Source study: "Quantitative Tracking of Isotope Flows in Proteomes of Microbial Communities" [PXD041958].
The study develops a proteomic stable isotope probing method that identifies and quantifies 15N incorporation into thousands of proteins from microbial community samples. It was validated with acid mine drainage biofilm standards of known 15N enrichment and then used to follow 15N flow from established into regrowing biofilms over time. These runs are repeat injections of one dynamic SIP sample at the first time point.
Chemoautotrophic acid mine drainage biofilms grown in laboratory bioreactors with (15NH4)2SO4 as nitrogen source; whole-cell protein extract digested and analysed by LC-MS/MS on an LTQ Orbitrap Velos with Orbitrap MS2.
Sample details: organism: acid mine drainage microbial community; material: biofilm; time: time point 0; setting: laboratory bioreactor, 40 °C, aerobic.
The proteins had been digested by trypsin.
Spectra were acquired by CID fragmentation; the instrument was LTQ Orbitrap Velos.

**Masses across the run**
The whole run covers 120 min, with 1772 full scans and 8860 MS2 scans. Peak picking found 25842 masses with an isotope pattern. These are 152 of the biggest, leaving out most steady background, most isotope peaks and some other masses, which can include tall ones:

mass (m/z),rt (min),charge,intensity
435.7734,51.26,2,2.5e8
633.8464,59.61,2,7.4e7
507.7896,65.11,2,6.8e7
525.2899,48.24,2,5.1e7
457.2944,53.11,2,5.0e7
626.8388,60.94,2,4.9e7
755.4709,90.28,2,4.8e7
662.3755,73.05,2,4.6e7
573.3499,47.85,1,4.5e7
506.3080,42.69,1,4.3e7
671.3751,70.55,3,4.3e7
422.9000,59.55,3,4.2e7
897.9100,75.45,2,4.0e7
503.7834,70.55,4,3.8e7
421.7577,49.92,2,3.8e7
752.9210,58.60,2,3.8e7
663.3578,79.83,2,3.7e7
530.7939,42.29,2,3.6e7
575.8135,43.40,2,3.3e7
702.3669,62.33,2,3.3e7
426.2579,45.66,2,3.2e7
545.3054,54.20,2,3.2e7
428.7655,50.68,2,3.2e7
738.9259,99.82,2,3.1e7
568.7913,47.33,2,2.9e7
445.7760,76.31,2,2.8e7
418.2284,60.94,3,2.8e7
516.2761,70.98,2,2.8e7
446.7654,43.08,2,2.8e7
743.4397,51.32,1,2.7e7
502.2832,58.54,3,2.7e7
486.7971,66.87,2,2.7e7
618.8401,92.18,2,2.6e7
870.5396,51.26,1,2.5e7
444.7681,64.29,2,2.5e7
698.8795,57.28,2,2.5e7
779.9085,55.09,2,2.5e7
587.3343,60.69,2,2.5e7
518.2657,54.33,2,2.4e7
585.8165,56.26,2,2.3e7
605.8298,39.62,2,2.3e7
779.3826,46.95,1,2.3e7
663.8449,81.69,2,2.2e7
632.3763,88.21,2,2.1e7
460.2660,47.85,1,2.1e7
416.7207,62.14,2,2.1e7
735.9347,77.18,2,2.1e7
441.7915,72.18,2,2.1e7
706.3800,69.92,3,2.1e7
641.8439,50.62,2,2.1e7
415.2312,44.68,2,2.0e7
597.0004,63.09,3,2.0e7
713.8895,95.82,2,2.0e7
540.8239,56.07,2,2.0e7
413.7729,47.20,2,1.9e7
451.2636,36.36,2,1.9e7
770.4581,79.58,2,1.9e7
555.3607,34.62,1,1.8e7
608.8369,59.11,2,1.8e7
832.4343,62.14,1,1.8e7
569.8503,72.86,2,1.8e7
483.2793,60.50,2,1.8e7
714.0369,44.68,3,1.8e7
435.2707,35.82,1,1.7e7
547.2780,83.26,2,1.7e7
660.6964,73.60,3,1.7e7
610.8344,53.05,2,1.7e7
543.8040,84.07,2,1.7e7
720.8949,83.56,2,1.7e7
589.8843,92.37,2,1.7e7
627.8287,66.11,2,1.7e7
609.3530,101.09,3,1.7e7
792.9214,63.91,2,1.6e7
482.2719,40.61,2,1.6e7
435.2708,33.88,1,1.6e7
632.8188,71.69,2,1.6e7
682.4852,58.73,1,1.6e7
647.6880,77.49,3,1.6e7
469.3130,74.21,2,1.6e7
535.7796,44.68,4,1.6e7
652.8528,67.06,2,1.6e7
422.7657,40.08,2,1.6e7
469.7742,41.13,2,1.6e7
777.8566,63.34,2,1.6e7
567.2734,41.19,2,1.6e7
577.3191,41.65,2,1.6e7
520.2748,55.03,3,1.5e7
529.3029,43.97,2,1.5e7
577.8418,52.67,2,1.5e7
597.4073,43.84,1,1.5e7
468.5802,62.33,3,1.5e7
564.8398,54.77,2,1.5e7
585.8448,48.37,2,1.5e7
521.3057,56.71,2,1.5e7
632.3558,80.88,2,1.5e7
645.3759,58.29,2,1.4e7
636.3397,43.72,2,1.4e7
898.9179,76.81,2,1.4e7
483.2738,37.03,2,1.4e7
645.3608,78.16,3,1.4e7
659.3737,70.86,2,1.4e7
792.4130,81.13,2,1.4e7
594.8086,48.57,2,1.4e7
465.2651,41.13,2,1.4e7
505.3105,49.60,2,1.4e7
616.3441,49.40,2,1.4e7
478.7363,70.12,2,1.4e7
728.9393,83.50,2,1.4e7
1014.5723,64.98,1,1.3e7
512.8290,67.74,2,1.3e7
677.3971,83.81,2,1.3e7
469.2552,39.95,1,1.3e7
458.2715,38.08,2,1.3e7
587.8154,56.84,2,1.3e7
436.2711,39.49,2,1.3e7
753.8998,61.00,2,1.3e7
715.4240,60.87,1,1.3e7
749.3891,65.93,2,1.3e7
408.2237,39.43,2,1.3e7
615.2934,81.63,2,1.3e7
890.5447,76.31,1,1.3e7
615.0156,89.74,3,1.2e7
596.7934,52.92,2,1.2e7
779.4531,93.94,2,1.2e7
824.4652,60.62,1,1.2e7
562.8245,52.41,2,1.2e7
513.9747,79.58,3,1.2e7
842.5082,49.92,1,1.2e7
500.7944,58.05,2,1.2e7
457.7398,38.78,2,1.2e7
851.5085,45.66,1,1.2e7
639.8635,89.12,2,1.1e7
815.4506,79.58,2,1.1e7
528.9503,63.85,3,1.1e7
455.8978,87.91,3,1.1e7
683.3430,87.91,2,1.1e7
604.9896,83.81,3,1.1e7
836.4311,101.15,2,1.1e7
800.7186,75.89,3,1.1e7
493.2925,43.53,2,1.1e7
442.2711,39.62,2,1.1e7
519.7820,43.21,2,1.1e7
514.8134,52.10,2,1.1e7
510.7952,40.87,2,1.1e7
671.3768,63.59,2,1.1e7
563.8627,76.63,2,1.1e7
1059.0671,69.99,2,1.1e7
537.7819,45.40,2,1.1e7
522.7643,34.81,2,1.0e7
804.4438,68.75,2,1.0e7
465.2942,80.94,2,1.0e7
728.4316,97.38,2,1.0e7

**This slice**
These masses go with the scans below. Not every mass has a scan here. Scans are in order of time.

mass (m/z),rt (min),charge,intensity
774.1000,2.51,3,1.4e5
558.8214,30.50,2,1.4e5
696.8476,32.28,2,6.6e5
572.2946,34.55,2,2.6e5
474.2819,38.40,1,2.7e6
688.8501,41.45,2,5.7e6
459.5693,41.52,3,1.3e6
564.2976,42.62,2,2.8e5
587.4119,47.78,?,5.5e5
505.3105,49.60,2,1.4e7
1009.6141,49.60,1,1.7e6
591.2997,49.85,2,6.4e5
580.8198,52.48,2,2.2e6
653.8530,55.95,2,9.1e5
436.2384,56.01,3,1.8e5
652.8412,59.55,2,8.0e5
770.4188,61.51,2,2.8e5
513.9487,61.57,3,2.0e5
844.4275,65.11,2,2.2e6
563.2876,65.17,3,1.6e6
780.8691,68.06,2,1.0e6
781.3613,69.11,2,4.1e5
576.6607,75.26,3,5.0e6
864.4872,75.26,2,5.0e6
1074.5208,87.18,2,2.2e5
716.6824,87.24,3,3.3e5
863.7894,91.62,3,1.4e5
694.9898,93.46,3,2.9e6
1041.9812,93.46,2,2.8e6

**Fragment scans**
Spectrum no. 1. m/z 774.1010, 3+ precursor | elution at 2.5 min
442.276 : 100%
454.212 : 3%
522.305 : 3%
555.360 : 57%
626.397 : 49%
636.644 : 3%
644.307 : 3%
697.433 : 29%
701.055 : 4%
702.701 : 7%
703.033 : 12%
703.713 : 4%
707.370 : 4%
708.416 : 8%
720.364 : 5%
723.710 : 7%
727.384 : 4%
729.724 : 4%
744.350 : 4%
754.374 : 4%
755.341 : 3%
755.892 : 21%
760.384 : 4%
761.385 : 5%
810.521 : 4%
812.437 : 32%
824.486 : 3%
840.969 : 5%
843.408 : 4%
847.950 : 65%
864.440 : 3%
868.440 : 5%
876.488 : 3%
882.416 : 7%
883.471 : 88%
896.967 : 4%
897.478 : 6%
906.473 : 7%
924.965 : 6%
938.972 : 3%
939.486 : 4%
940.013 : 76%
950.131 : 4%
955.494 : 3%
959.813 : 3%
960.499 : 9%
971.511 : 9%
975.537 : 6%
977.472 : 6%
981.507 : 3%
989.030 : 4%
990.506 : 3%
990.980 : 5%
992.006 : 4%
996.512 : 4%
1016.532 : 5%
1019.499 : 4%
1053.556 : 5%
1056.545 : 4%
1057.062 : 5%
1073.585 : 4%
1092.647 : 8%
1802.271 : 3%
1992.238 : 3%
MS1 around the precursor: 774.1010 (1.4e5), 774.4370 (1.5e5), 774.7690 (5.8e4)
Top hit: TGVLPENLFPEIEALAALPGLR, probability 0.90
Explained peaks: y4+ 442.28; y5+ 555.36; y6+ 626.40; y7+ 697.43; y8+ 810.52; b9+ 971.51; y18++ 975.54

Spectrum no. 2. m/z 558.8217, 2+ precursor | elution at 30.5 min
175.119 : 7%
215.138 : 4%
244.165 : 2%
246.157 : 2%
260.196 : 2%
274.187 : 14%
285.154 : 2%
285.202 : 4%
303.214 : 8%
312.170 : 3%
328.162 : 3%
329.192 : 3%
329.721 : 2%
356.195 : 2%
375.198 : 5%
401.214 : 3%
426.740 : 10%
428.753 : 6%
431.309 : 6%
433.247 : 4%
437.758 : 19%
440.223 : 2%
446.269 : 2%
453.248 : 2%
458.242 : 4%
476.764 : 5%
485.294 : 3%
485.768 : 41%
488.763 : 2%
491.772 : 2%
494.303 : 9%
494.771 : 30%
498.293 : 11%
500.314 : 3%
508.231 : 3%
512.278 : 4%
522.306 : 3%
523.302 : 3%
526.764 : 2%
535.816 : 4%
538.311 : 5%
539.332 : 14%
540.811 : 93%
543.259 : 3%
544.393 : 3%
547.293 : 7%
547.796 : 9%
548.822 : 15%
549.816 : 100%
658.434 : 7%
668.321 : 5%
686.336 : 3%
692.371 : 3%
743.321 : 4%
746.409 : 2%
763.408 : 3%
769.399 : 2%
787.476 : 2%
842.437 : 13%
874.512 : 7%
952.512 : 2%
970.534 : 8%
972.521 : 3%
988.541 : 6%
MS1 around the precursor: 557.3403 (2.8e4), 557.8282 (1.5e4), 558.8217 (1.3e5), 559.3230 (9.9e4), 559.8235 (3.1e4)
Top hit: EISQ[+0.9840]NIKRK, probability 0.99
Explained peaks: a2+ 215.14; y2-H2O+ 285.20; y2+ 303.21; y5++ 329.72; y7-H2O++ 428.75; y3+ 431.31; y7++ 437.76; b8-H2O++ 476.76; y8-H2O++ 485.29; b8++ 485.77; y8++ 494.30; y4+ 544.39; precursor-H2O++ 549.82; y5+ 658.43; b6-H2O+ 668.32; b6+ 686.34; y6+ 787.48; y7+ 874.51; b8-H2O+ 952.51; b8+ 970.53

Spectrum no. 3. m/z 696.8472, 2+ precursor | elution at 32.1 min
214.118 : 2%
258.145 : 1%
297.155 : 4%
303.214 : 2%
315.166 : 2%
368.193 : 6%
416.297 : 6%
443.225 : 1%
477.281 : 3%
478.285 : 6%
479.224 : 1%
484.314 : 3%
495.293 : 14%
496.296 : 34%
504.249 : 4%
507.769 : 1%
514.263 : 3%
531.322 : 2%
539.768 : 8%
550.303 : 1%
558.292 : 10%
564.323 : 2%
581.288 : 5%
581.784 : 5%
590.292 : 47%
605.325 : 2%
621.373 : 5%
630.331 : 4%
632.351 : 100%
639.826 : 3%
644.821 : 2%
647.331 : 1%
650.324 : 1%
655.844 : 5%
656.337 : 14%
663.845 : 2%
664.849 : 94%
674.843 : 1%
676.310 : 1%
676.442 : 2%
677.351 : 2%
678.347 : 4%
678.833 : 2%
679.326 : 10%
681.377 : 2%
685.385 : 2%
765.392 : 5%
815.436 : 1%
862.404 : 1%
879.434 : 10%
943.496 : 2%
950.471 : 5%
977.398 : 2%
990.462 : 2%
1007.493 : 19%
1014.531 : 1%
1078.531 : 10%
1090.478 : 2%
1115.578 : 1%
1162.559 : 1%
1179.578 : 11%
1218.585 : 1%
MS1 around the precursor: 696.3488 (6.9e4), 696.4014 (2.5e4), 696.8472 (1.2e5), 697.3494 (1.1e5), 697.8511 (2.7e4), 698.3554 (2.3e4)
Top hit: NVTAGANSM[+15.9949]DIKR, probability 0.99
Explained peaks: b2+ 214.12; b3-H2O+ 297.16; y2+ 303.21; b3+ 315.17; b4-H2O+ 368.19; y3+ 416.30; b5+ 443.23; y9++ 504.25; y10-CH4SO++ 507.77; b6+ 514.26; y4+ 531.32; y10++ 539.77; y11-CH4SO++ 558.29; y11-H2O++ 581.29; y11-NH3++ 581.78; y11++ 590.29; y12++ 639.83; precursor-CH4SO++ 664.85; y6+ 765.39; y7-CH4SO+ 815.44; y7-NH3+ 862.40; y7+ 879.43; y9-CH4SO+ 943.50; y8+ 950.47; b10+ 977.40; y9-NH3+ 990.46; y9+ 1007.49; y10-CH4SO+ 1014.53; y10+ 1078.53; b11+ 1090.48; y11-CH4SO+ 1115.58; y11-NH3+ 1162.56; y11+ 1179.58; b12+ 1218.59

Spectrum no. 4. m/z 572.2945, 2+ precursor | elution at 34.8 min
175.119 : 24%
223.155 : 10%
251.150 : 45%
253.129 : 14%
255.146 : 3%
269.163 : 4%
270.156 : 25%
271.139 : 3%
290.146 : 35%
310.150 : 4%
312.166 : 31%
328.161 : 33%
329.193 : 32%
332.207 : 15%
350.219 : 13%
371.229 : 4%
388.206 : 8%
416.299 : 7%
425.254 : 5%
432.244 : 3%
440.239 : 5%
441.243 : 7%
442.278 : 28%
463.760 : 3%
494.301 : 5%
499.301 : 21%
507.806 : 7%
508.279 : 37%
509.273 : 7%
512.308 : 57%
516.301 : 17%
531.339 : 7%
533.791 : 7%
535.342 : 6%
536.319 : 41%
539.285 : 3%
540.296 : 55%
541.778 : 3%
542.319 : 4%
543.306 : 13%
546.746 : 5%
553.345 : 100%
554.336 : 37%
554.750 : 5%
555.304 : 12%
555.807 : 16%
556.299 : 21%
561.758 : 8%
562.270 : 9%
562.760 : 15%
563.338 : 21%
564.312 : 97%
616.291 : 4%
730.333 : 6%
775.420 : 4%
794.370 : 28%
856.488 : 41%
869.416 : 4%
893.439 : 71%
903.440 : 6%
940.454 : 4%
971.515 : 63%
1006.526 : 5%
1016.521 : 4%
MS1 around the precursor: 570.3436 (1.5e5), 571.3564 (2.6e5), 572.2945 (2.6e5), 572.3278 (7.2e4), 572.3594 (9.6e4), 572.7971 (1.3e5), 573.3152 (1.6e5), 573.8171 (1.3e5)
Top hit: HLVSGEM[+15.9949]VAGK, probability 0.99
Explained peaks: a2+ 223.16; b2+ 251.15; b3-H2O+ 332.21; b3+ 350.22; precursor-CH4SO++ 540.30; y8+ 794.37; b8+ 869.42; y9+ 893.44; b9+ 940.45; y10+ 1006.53

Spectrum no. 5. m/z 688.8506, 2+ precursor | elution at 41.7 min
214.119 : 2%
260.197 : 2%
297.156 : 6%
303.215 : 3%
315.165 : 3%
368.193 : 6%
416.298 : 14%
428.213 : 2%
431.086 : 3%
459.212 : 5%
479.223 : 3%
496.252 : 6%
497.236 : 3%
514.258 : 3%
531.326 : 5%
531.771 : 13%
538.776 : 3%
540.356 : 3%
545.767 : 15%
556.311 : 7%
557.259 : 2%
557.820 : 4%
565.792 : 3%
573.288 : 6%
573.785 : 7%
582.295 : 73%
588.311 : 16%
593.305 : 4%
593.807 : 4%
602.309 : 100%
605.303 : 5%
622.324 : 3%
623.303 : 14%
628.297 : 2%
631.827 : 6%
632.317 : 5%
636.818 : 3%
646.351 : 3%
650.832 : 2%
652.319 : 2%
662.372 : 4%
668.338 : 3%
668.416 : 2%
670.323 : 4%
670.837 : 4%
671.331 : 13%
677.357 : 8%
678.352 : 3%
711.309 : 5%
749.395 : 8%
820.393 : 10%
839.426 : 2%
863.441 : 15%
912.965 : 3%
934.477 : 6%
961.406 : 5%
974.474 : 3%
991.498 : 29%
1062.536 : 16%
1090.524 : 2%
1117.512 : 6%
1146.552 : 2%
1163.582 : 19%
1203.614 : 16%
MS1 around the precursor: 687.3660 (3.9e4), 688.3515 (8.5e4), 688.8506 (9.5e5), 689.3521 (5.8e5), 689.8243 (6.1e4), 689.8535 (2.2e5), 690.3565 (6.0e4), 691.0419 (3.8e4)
Relative to scan 3, this peptide measures about 15.99 Da lighter. The peaks in common include that scan's b2+, b3+, b6+, y2+, y3+ and y4+. Moved by the same mass: that scan's b10+ to 961.41, y6+ to 749.40, y7+ to 863.44, y8+ to 934.48, y9+ to 991.50.
Top hit: NVTAGANSMDIKR, probability 0.99
Explained peaks: b2+ 214.12; b3-H2O+ 297.16; y2+ 303.22; b3+ 315.17; b4-H2O+ 368.19; y3+ 416.30; y9++ 496.25; b6-NH3+ 497.24; b6+ 514.26; y4+ 531.33; y10++ 531.77; y11-H2O++ 573.29; y11-NH3++ 573.79; y11++ 582.30; b7+ 628.30; y12++ 631.83; y5+ 662.37; y6+ 749.40; y7+ 863.44; y8+ 934.48; b10+ 961.41; y9-NH3+ 974.47; y9+ 991.50; y10+ 1062.54; y11-NH3+ 1146.55; y11+ 1163.58

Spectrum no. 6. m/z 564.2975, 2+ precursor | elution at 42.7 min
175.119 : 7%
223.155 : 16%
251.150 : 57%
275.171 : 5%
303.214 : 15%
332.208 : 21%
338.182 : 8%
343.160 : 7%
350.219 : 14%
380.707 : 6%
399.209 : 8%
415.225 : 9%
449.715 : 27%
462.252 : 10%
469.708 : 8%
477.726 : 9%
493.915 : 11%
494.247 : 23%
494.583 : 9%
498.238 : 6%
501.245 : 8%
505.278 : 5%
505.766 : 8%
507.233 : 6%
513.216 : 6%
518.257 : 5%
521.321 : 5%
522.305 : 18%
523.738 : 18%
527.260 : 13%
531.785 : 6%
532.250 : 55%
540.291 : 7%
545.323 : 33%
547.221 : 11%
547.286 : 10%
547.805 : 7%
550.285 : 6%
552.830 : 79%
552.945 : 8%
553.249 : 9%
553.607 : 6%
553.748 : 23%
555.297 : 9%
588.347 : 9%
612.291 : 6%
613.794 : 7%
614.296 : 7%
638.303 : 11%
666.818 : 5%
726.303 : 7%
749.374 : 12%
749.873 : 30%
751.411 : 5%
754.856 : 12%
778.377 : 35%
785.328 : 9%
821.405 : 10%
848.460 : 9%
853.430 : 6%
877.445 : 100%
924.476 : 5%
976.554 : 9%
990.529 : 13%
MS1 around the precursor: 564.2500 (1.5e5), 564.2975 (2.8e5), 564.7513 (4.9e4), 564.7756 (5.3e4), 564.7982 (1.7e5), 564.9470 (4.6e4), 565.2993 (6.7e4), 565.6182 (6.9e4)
Compared with scan 4, this peptide measures about 15.99 Da lighter. Recurring here: scan 4's b2+ and b3+. Shifted by that mass: scan 4's b8+ to 853.43, y8+ to 778.38, y9+ to 877.45, y10+ to 990.53.
Top hit: HLVSGEMVAGK, probability 0.99
Explained peaks: a2+ 223.16; b2+ 251.15; y3+ 275.17; b3-H2O+ 332.21; b3+ 350.22; y5+ 505.28; precursor-H2O++ 555.30; y8+ 778.38; b8+ 853.43; y9+ 877.45; y10+ 990.53

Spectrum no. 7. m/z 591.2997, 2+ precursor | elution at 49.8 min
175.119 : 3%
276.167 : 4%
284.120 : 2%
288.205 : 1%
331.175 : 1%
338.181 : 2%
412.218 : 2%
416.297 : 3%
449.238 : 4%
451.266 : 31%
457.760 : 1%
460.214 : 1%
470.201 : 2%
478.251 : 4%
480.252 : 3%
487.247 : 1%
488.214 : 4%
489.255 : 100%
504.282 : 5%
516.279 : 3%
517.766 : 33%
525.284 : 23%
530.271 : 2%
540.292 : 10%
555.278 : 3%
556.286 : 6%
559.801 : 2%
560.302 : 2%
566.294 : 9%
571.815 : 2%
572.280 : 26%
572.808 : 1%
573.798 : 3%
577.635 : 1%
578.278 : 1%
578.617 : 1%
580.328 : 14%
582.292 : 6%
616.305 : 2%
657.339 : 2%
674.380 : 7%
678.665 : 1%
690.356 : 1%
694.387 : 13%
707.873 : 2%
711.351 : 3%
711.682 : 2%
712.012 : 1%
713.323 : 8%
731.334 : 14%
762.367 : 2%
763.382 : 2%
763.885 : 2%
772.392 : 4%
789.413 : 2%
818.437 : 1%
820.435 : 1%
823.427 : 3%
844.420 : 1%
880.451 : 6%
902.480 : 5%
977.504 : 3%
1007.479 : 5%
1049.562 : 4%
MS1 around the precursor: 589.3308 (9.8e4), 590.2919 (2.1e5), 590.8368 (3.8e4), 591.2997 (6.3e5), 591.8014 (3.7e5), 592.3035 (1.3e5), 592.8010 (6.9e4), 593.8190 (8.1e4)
Top hit: FGPGEKDLYR, probability 0.99
Explained peaks: y1+ 175.12; y2+ 338.18; y6++ 412.22; y3+ 451.27; b5-H2O+ 470.20; y8-H2O++ 480.25; b5+ 488.21; y8++ 489.26; y9++ 517.77; y4+ 566.29; precursor-H2O++ 582.29; b6+ 616.31; y5+ 694.39; b7-H2O+ 713.32; b7+ 731.33; y6+ 823.43; b8+ 844.42; y7+ 880.45; y8+ 977.50; b9+ 1007.48

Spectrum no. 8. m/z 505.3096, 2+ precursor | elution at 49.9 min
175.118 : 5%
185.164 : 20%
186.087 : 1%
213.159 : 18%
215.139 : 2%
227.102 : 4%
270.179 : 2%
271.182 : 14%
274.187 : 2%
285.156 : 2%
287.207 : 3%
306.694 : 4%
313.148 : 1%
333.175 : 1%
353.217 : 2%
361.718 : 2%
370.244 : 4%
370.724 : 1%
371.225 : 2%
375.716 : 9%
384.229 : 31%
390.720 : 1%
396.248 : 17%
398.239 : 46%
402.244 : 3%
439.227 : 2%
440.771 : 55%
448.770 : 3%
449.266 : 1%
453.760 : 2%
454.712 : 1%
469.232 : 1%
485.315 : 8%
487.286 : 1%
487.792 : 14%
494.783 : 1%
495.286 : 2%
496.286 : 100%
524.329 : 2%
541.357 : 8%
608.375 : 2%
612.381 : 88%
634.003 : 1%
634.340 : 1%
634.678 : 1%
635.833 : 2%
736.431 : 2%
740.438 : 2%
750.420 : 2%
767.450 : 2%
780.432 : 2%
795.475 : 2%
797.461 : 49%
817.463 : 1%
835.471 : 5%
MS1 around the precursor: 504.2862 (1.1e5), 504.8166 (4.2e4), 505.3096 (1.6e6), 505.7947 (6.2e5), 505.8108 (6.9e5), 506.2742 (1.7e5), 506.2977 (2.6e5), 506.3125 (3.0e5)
Top hit: LVGQPIQVR, probability 0.99
Explained peaks: y1+ 175.12; a2+ 185.16; GQ internal 186.09; b2+ 213.16; b3+ 270.18; y2+ 274.19; VGQ internal 285.16; y5++ 306.69; a4+ 370.24; y6++ 370.72; y7-NH3++ 390.72; b4+ 398.24; y3+ 402.24; y8++ 448.77; b5+ 495.29; b6+ 608.38; y5+ 612.38; b7+ 736.43; y6+ 740.44; y7-NH3+ 780.43; y7+ 797.46

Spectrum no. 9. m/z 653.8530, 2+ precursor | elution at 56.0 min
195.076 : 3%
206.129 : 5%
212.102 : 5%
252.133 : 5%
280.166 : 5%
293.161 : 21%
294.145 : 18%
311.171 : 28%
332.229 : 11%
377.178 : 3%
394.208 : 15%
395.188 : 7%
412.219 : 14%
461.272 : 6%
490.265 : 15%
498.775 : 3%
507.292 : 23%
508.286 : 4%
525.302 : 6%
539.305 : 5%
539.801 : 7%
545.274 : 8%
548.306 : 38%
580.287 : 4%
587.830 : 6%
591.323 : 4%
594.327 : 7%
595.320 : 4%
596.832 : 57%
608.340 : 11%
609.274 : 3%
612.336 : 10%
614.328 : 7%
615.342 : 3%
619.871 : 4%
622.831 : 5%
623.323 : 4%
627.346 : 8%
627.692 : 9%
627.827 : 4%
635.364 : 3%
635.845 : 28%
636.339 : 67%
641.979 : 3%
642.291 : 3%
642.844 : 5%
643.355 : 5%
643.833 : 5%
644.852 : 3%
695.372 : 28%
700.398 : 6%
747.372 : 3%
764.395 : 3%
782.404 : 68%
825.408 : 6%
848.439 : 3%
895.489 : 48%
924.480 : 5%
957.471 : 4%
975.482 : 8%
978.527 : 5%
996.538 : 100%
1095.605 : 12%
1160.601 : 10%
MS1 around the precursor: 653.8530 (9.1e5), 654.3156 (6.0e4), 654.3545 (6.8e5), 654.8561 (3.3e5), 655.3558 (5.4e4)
Top hit: NPVTLSSFQ[+0.9840]GKK, probability 0.99
Explained peaks: b2-NH3+ 195.08; b2+ 212.10; b3-H2O+ 293.16; b3-NH3+ 294.15; b3+ 311.17; y3+ 332.23; b4-H2O+ 394.21; b4-NH3+ 395.19; b4+ 412.22; y4+ 461.27; y9++ 498.78; b5-H2O+ 507.29; b5+ 525.30; y10-H2O++ 539.31; y10++ 548.31; y11-H2O++ 587.83; b6-H2O+ 594.33; y11++ 596.83; y5+ 608.34; b6+ 612.34; precursor-H2O++ 644.85; y6+ 695.37; y7-H2O+ 764.40; y7+ 782.40; y8+ 895.49; b9-H2O+ 957.47; b9+ 975.48; y9-H2O+ 978.53; y9+ 996.54; y10+ 1095.61; b11+ 1160.60

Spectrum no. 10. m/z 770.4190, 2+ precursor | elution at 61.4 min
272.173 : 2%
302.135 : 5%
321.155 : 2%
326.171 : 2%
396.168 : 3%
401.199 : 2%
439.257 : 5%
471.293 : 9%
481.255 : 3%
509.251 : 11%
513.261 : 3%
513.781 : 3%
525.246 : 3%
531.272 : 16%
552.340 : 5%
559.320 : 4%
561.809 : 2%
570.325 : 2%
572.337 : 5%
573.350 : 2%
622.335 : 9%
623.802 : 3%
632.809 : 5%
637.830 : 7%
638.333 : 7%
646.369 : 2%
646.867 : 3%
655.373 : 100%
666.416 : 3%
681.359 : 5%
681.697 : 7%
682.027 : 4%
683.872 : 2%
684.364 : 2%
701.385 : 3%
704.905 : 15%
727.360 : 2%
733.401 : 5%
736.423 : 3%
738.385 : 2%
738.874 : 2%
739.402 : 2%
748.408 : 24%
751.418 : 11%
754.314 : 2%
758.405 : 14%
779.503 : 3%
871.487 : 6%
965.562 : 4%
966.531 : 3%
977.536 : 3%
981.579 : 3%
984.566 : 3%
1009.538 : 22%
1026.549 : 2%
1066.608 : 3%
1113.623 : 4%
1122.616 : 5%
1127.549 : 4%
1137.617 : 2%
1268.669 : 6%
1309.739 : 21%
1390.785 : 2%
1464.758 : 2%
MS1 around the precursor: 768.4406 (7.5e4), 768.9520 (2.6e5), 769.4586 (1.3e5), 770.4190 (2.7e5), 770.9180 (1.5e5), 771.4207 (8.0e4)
Top hit: TEAVLPLREQMPR, probability 0.99
Explained peaks: y2+ 272.17; b3+ 302.14; b4+ 401.20; y4-H2O+ 513.26; y8++ 513.78; y4+ 531.27; y9-NH3++ 561.81; y9++ 570.33; y11-H2O++ 646.37; y11-NH3++ 646.87; y11++ 655.37; y8-NH3+ 1009.54; y8+ 1026.55; y9-NH3+ 1122.62; b10+ 1137.62; b11+ 1268.67; y11+ 1309.74

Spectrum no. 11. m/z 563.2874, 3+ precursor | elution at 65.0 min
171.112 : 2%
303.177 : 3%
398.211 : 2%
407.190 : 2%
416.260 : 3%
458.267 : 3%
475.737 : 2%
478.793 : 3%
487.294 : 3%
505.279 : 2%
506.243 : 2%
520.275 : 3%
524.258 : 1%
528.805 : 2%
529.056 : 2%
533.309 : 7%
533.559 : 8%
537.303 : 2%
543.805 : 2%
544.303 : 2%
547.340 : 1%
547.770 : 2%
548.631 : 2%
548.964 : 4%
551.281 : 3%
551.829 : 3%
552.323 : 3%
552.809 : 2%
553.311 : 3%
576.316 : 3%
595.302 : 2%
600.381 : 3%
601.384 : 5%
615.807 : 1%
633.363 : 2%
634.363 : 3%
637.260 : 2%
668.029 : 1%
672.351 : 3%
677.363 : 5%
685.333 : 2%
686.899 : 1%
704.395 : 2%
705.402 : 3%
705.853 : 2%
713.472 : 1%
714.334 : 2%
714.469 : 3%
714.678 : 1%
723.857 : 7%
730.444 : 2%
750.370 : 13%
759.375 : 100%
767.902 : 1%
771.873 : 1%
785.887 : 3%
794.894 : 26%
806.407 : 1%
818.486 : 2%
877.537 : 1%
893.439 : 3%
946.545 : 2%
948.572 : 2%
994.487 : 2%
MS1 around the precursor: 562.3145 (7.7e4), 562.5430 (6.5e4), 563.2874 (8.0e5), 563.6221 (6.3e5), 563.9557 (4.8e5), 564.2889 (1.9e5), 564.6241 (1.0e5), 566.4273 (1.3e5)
Top hit: VAACLHVTSETANLMK, probability 0.99
Explained peaks: b2+ 171.11; b8++ 398.21; y4+ 505.28; b10++ 506.24; b11-H2O++ 547.77; y5+ 576.32; b6+ 595.30; y11++ 615.81; y12++ 672.35; y6+ 677.36; b14++ 705.85; y13++ 723.86; y14-H2O++ 750.37; y14++ 759.38; y15-H2O++ 785.89; y15++ 794.89; y7+ 806.41; y8+ 893.44; y9+ 994.49

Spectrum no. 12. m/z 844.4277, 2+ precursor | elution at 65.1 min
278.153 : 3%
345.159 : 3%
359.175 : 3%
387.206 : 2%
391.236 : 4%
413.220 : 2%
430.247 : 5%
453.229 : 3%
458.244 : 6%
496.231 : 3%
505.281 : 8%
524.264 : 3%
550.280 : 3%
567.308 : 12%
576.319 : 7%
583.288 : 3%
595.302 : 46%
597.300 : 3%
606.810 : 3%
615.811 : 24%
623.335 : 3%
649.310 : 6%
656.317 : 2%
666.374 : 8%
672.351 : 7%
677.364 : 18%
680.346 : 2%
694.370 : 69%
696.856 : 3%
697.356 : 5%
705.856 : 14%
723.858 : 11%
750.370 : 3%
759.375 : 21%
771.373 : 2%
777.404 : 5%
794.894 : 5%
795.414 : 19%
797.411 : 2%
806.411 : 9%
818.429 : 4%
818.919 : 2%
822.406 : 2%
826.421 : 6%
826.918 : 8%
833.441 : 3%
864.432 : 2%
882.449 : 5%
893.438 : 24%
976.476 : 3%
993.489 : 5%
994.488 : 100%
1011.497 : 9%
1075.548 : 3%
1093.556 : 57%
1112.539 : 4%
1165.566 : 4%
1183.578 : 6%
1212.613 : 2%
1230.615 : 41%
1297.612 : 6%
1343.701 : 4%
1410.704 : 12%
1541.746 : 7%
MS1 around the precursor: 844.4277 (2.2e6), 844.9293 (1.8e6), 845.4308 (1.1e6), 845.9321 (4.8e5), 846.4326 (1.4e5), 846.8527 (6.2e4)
The same neutral mass as scan 11, at another charge and at about the same time. The peaks in common include that scan's y7+, y8+, y9+, y11++, y12++, y13++, y14++ and y15++.
Top hit: VAACLHVTSETANLMK, probability 0.99
Explained peaks: y2+ 278.15; b4+ 345.16; NLM internal 359.18; y3+ 391.24; a5+ 430.25; CLHV internal 453.23; b5+ 458.24; y4+ 505.28; a6+ 567.31; y5+ 576.32; b12-H2O++ 583.29; b6+ 595.30; y11-H2O++ 606.81; y11++ 615.81; b13++ 649.31; a7+ 666.37; y12++ 672.35; y6+ 677.36; b7+ 694.37; b14-H2O++ 696.86; b14++ 705.86; y13++ 723.86; y14-H2O++ 750.37; y14++ 759.38; b15++ 771.37; b8-H2O+ 777.40; y15++ 794.89; b8+ 795.41; y7+ 806.41; b9-H2O+ 864.43; b9+ 882.45; y8+ 893.44; y9-H2O+ 976.48; b10-H2O+ 993.49; y9+ 994.49; b10+ 1011.50; y10-H2O+ 1075.55; y10+ 1093.56; b11+ 1112.54; b12-H2O+ 1165.57; b12+ 1183.58; y11-H2O+ 1212.61; y11+ 1230.62; b13+ 1297.61; y12+ 1343.70; b14+ 1410.70; b15+ 1541.75

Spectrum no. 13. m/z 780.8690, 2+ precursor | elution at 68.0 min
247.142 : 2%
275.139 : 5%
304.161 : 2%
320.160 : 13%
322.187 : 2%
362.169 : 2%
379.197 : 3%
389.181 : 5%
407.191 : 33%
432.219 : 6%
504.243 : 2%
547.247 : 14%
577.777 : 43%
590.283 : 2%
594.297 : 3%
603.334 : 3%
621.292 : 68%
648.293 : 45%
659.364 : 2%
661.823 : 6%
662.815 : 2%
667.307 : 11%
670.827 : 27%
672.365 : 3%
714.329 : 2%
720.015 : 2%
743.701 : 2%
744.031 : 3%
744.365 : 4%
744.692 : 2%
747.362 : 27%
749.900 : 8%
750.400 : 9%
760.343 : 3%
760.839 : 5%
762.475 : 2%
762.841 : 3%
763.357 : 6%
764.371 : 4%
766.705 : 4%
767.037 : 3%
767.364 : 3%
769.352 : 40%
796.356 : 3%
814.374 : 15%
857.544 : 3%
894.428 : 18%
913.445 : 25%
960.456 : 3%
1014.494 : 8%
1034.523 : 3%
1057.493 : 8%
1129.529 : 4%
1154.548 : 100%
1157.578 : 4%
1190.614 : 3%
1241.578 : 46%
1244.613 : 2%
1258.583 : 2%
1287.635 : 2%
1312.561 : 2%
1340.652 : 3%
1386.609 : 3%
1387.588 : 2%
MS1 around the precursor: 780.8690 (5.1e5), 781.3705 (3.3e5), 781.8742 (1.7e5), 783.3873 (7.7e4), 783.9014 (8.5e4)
Top hit: GYVSPYFVTDQER, probability 0.99
Explained peaks: FV internal 247.14; y2+ 304.16; b3+ 320.16; a4+ 379.20; b4-H2O+ 389.18; b4+ 407.19; y3+ 432.22; b5+ 504.24; y4+ 547.25; y9++ 577.78; y10++ 621.29; y5+ 648.29; y11-H2O++ 661.82; b6+ 667.31; y11++ 670.83; y6+ 747.36; b7+ 814.37; y7+ 894.43; b8+ 913.45; b9+ 1014.49; y8+ 1057.49; b10+ 1129.53; y9+ 1154.55; y10+ 1241.58; y11+ 1340.65; b12+ 1386.61

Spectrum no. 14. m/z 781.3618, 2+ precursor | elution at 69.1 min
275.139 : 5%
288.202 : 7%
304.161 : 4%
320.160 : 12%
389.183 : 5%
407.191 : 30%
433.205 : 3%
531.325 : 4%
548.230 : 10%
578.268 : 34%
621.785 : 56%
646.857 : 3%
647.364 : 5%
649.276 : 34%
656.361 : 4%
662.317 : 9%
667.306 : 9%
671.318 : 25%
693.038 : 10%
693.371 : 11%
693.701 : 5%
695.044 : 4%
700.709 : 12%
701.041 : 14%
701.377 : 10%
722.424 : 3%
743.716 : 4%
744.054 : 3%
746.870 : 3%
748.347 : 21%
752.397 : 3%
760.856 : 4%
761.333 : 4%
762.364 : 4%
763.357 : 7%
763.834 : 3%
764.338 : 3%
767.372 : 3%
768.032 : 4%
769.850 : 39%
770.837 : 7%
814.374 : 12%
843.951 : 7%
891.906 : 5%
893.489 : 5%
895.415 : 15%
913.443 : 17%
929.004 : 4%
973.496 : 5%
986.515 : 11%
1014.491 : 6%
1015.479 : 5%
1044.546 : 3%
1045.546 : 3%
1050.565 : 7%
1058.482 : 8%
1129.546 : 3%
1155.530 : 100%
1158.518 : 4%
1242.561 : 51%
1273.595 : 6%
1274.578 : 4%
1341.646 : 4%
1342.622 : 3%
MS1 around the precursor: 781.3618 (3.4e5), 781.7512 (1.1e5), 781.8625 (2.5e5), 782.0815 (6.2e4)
Compared with scan 13, the neutral mass is about 0.99 Da heavier. The peaks in common include scan 13's b3+, b4+, b6+, b7+, b8+, b9+ and y2+. Shifted by that mass: scan 13's y3+ to 433.21, y4+ to 548.23, y5+ to 649.28, y6+ to 748.35, y7+ to 895.42.
Top hit: GYVSPYFVTDQ[+0.9840]ER, probability 0.99
Explained peaks: y2+ 304.16; b3+ 320.16; b4-H2O+ 389.18; b4+ 407.19; y3+ 433.21; y4+ 548.23; y9++ 578.27; y10++ 621.79; y5+ 649.28; y11-H2O++ 662.32; b6+ 667.31; y11++ 671.32; y6+ 748.35; b7+ 814.37; y7+ 895.42; b8+ 913.44; b9+ 1014.49; y8+ 1058.48; y9+ 1155.53; y10+ 1242.56

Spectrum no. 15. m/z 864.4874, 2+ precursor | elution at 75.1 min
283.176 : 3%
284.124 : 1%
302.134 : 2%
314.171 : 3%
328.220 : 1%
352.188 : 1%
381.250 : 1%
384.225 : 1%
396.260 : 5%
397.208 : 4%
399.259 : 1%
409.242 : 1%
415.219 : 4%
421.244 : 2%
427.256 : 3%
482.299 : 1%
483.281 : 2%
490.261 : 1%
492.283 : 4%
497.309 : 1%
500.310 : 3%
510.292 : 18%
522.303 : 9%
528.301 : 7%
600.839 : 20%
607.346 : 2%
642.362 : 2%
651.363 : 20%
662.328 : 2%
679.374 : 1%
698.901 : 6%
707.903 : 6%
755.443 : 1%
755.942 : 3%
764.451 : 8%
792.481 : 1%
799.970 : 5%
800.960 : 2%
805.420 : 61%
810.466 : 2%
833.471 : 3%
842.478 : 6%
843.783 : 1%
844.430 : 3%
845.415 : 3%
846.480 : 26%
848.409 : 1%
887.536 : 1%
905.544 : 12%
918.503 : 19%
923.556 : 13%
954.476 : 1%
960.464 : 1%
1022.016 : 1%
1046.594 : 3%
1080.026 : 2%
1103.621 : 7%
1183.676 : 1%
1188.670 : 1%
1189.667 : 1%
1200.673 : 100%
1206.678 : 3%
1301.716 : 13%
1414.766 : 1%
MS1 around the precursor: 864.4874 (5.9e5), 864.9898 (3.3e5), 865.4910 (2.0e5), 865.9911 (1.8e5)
Top hit: EALLTPGKIPGETVFR, probability 0.99
Explained peaks: PGK internal 283.18; PGE internal 284.12; b3+ 314.17; LLT internal 328.22; TPGK internal 384.23; PGKI internal 396.26; IPGE internal 397.21; a4+ 399.26; b4-H2O+ 409.24; b4+ 427.26; a5+ 500.31; b5-H2O+ 510.29; y4+ 522.30; b5+ 528.30; y11++ 600.84; b6-H2O+ 607.35; y12-H2O++ 642.36; y12++ 651.36; y13-H2O++ 698.90; y13++ 707.90; y14-H2O++ 755.44; y14-NH3++ 755.94; y14++ 764.45; y15++ 799.97; y7+ 805.42; b8+ 810.47; b9-H2O+ 905.54; y8+ 918.50; b9+ 923.56; y9+ 1046.59; y10+ 1103.62; b12-H2O+ 1188.67; b12-H2O+ M+1 1189.67; y11+ 1200.67; b12+ 1206.68; y12+ 1301.72

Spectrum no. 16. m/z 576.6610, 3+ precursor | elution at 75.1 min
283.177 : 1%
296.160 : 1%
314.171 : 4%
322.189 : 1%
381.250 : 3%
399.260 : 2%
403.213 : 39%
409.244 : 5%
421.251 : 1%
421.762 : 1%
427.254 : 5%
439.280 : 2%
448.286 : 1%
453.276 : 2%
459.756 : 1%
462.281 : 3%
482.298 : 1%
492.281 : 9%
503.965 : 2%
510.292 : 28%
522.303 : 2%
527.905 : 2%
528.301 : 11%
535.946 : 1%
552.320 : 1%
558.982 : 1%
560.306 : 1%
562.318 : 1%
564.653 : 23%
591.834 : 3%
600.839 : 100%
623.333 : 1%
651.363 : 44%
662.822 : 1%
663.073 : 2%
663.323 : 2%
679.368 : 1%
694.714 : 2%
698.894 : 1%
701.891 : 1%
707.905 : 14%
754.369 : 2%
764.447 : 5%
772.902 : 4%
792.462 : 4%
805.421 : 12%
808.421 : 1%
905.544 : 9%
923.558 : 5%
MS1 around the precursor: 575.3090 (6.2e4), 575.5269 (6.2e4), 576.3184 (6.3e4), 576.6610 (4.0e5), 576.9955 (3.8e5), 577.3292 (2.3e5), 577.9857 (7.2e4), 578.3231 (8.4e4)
Same neutral mass as scan 15, in a different charge state and at about the same time. Recurring here: that scan's b5+, b9+, y4+, y7+, y11++, y12++, y13++ and y14++.
Top hit: EALLTPGKIPGETVFR, probability 0.99
Explained peaks: PGK internal 283.18; b3-H2O+ 296.16; b3+ 314.17; y2+ 322.19; a4+ 399.26; y7++ 403.21; b4-H2O+ 409.24; y3+ 421.25; b4+ 427.25; b9-H2O++ 453.28; y8++ 459.76; b9++ 462.28; b5-H2O+ 510.29; y4+ 522.30; b5+ 528.30; y11-H2O++ 591.83; y11++ 600.84; y12++ 651.36; y13-H2O++ 698.89; y13++ 707.91; y14++ 764.45; b8-H2O+ 792.46; y7+ 805.42; b9-H2O+ 905.54; b9+ 923.56

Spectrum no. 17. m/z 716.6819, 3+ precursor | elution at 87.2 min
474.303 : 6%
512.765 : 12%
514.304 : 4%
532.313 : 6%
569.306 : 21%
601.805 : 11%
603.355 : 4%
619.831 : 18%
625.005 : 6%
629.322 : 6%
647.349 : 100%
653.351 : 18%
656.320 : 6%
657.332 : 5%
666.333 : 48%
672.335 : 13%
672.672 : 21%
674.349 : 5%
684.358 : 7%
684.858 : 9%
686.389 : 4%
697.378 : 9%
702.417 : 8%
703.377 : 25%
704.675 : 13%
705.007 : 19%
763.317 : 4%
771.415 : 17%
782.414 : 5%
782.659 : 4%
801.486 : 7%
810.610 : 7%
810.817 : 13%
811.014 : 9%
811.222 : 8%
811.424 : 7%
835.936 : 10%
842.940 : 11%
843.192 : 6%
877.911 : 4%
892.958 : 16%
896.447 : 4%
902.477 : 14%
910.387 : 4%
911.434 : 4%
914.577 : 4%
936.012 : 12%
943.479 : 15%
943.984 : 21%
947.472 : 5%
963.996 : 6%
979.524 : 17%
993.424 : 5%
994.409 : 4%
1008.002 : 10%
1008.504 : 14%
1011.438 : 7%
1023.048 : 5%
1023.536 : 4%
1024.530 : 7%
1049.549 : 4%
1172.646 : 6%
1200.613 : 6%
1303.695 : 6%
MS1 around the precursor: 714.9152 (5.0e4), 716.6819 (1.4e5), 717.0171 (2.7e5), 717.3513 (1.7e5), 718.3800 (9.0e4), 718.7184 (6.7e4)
Top hit: RPWDQIDILTFRENTED, probability 0.99
Explained peaks: b8++ 512.77; b9++ 569.31; b10++ 619.83; b11-H2O++ 684.36; b11-NH3++ 684.86; y6+ 763.32; b12++ 771.42; b13++ 835.94; b14++ 892.96; y7+ 910.39; b7+ 911.43; b15++ 943.48; b15++ M+1 943.98; y8-H2O+ 993.42; y8-NH3+ 994.41; b16++ 1008.00; b16++ M+1 1008.50; y8+ 1011.44; b8+ 1024.53

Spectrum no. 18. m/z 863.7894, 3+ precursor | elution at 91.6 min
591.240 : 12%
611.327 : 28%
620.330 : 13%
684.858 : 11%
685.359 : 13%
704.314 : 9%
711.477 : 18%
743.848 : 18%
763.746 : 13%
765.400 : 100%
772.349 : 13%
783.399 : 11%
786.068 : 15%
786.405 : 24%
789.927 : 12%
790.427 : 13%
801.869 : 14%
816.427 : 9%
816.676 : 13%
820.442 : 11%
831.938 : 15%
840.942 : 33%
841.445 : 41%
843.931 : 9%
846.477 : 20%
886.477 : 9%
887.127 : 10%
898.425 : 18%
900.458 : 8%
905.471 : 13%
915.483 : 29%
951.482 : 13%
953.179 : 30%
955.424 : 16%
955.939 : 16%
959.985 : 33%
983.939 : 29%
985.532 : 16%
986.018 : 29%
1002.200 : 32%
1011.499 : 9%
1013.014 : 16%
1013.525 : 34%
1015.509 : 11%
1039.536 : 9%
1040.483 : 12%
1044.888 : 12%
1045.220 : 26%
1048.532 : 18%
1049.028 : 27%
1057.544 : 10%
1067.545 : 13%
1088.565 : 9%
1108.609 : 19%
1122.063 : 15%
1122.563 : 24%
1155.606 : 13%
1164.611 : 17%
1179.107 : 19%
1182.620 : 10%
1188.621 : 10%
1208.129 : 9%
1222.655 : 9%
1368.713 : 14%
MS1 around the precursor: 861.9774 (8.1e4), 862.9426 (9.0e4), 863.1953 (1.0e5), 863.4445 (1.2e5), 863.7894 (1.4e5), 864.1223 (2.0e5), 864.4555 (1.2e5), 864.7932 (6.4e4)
Top hit: VTVLVSTHPESFAPLLDYGSTLSR, probability 0.90
Explained peaks: y11++ 611.33; y6+ 620.33; b13++ 684.86; b13++ M+1 685.36; y7-H2O+ 765.40; y7+ 783.40; b15++ 789.93; b15++ M+1 790.43; b16++ 846.48; y8+ 898.43; b18++ 985.53; y9+ 1011.50; b20-H2O++ 1048.53; b20-H2O++ M+1 1049.03; b20++ 1057.54; b22-H2O++ 1155.61; b22++ 1164.61; b23++ 1208.13; b13+ 1368.71

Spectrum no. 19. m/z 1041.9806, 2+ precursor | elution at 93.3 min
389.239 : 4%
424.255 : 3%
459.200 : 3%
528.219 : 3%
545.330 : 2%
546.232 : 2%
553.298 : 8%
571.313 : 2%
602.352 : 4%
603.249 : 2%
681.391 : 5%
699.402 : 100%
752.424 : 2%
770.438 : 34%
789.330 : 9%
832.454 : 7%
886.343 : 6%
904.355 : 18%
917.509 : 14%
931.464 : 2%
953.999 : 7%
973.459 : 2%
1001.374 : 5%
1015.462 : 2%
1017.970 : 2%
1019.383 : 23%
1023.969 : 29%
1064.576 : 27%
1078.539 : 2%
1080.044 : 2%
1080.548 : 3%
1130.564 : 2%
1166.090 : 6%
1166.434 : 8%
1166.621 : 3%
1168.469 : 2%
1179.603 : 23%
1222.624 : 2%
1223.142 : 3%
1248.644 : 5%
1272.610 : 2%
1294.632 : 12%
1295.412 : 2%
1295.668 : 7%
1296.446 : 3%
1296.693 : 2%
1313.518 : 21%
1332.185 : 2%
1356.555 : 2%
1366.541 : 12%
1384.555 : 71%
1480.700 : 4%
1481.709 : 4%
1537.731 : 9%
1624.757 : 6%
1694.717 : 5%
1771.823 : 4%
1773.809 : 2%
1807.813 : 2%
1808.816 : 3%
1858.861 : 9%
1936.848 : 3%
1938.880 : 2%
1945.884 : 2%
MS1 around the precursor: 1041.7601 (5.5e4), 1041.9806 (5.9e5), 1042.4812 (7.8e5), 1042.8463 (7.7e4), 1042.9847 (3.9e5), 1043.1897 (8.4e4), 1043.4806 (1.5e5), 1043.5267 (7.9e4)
Top hit: HSSFSGWDDFFAPGGVLEK, probability 0.99
Explained peaks: y3+ 389.24; PGGVL internal 424.26; b4+ 459.20; b5-H2O+ 528.22; y5+ 545.33; b5+ 546.23; PGGVLE internal 553.30; y6+ 602.35; b6+ 603.25; y7-H2O+ 681.39; y7+ 699.40; y8-H2O+ 752.42; y8+ 770.44; b7+ 789.33; b8-H2O+ 886.34; b8+ 904.36; y9+ 917.51; y18++ 973.46; b9-H2O+ 1001.37; b9+ 1019.38; y10+ 1064.58; y11+ 1179.60; y12+ 1294.63; b11+ 1313.52; a12+ 1356.56; b12-H2O+ 1366.54; b12+ 1384.56; y13+ 1480.70; y13+ M+1 1481.71; y14+ 1537.73; y15+ 1624.76; b16+ 1694.72; y16+ 1771.82; b17+ 1807.81; b17+ M+1 1808.82; y17+ 1858.86; b18+ 1936.85; y18+ 1945.88

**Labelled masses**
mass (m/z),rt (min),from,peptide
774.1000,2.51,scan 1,TGVLPENLFPEIEALAALPGLR
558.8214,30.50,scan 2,EISQ[+0.9840]NIKRK
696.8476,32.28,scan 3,NVTAGANSM[+15.9949]DIKR
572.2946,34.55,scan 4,HLVSGEM[+15.9949]VAGK
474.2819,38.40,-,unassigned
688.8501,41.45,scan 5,NVTAGANSMDIKR
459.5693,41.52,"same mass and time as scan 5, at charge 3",NVTAGANSMDIKR
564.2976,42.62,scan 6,HLVSGEMVAGK
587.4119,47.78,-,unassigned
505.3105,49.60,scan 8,LVGQPIQVR
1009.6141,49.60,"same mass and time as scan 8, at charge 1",LVGQPIQVR
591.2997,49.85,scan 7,FGPGEKDLYR
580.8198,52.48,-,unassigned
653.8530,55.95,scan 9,NPVTLSSFQ[+0.9840]GKK
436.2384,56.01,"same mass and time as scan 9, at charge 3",NPVTLSSFQ[+0.9840]GKK
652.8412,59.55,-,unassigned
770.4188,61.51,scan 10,TEAVLPLREQMPR
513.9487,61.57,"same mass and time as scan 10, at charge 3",TEAVLPLREQMPR
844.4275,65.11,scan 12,VAACLHVTSETANLMK
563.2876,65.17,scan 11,VAACLHVTSETANLMK
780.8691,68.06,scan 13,GYVSPYFVTDQER
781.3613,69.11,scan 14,GYVSPYFVTDQ[+0.9840]ER
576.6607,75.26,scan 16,EALLTPGKIPGETVFR
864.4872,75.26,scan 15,EALLTPGKIPGETVFR
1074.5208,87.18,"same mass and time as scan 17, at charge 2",RPWDQIDILTFRENTED
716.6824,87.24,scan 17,RPWDQIDILTFRENTED
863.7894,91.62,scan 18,VTVLVSTHPESFAPLLDYGSTLSR
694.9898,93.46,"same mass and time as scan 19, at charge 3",HSSFSGWDDFFAPGGVLEK
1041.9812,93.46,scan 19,HSSFSGWDDFFAPGGVLEK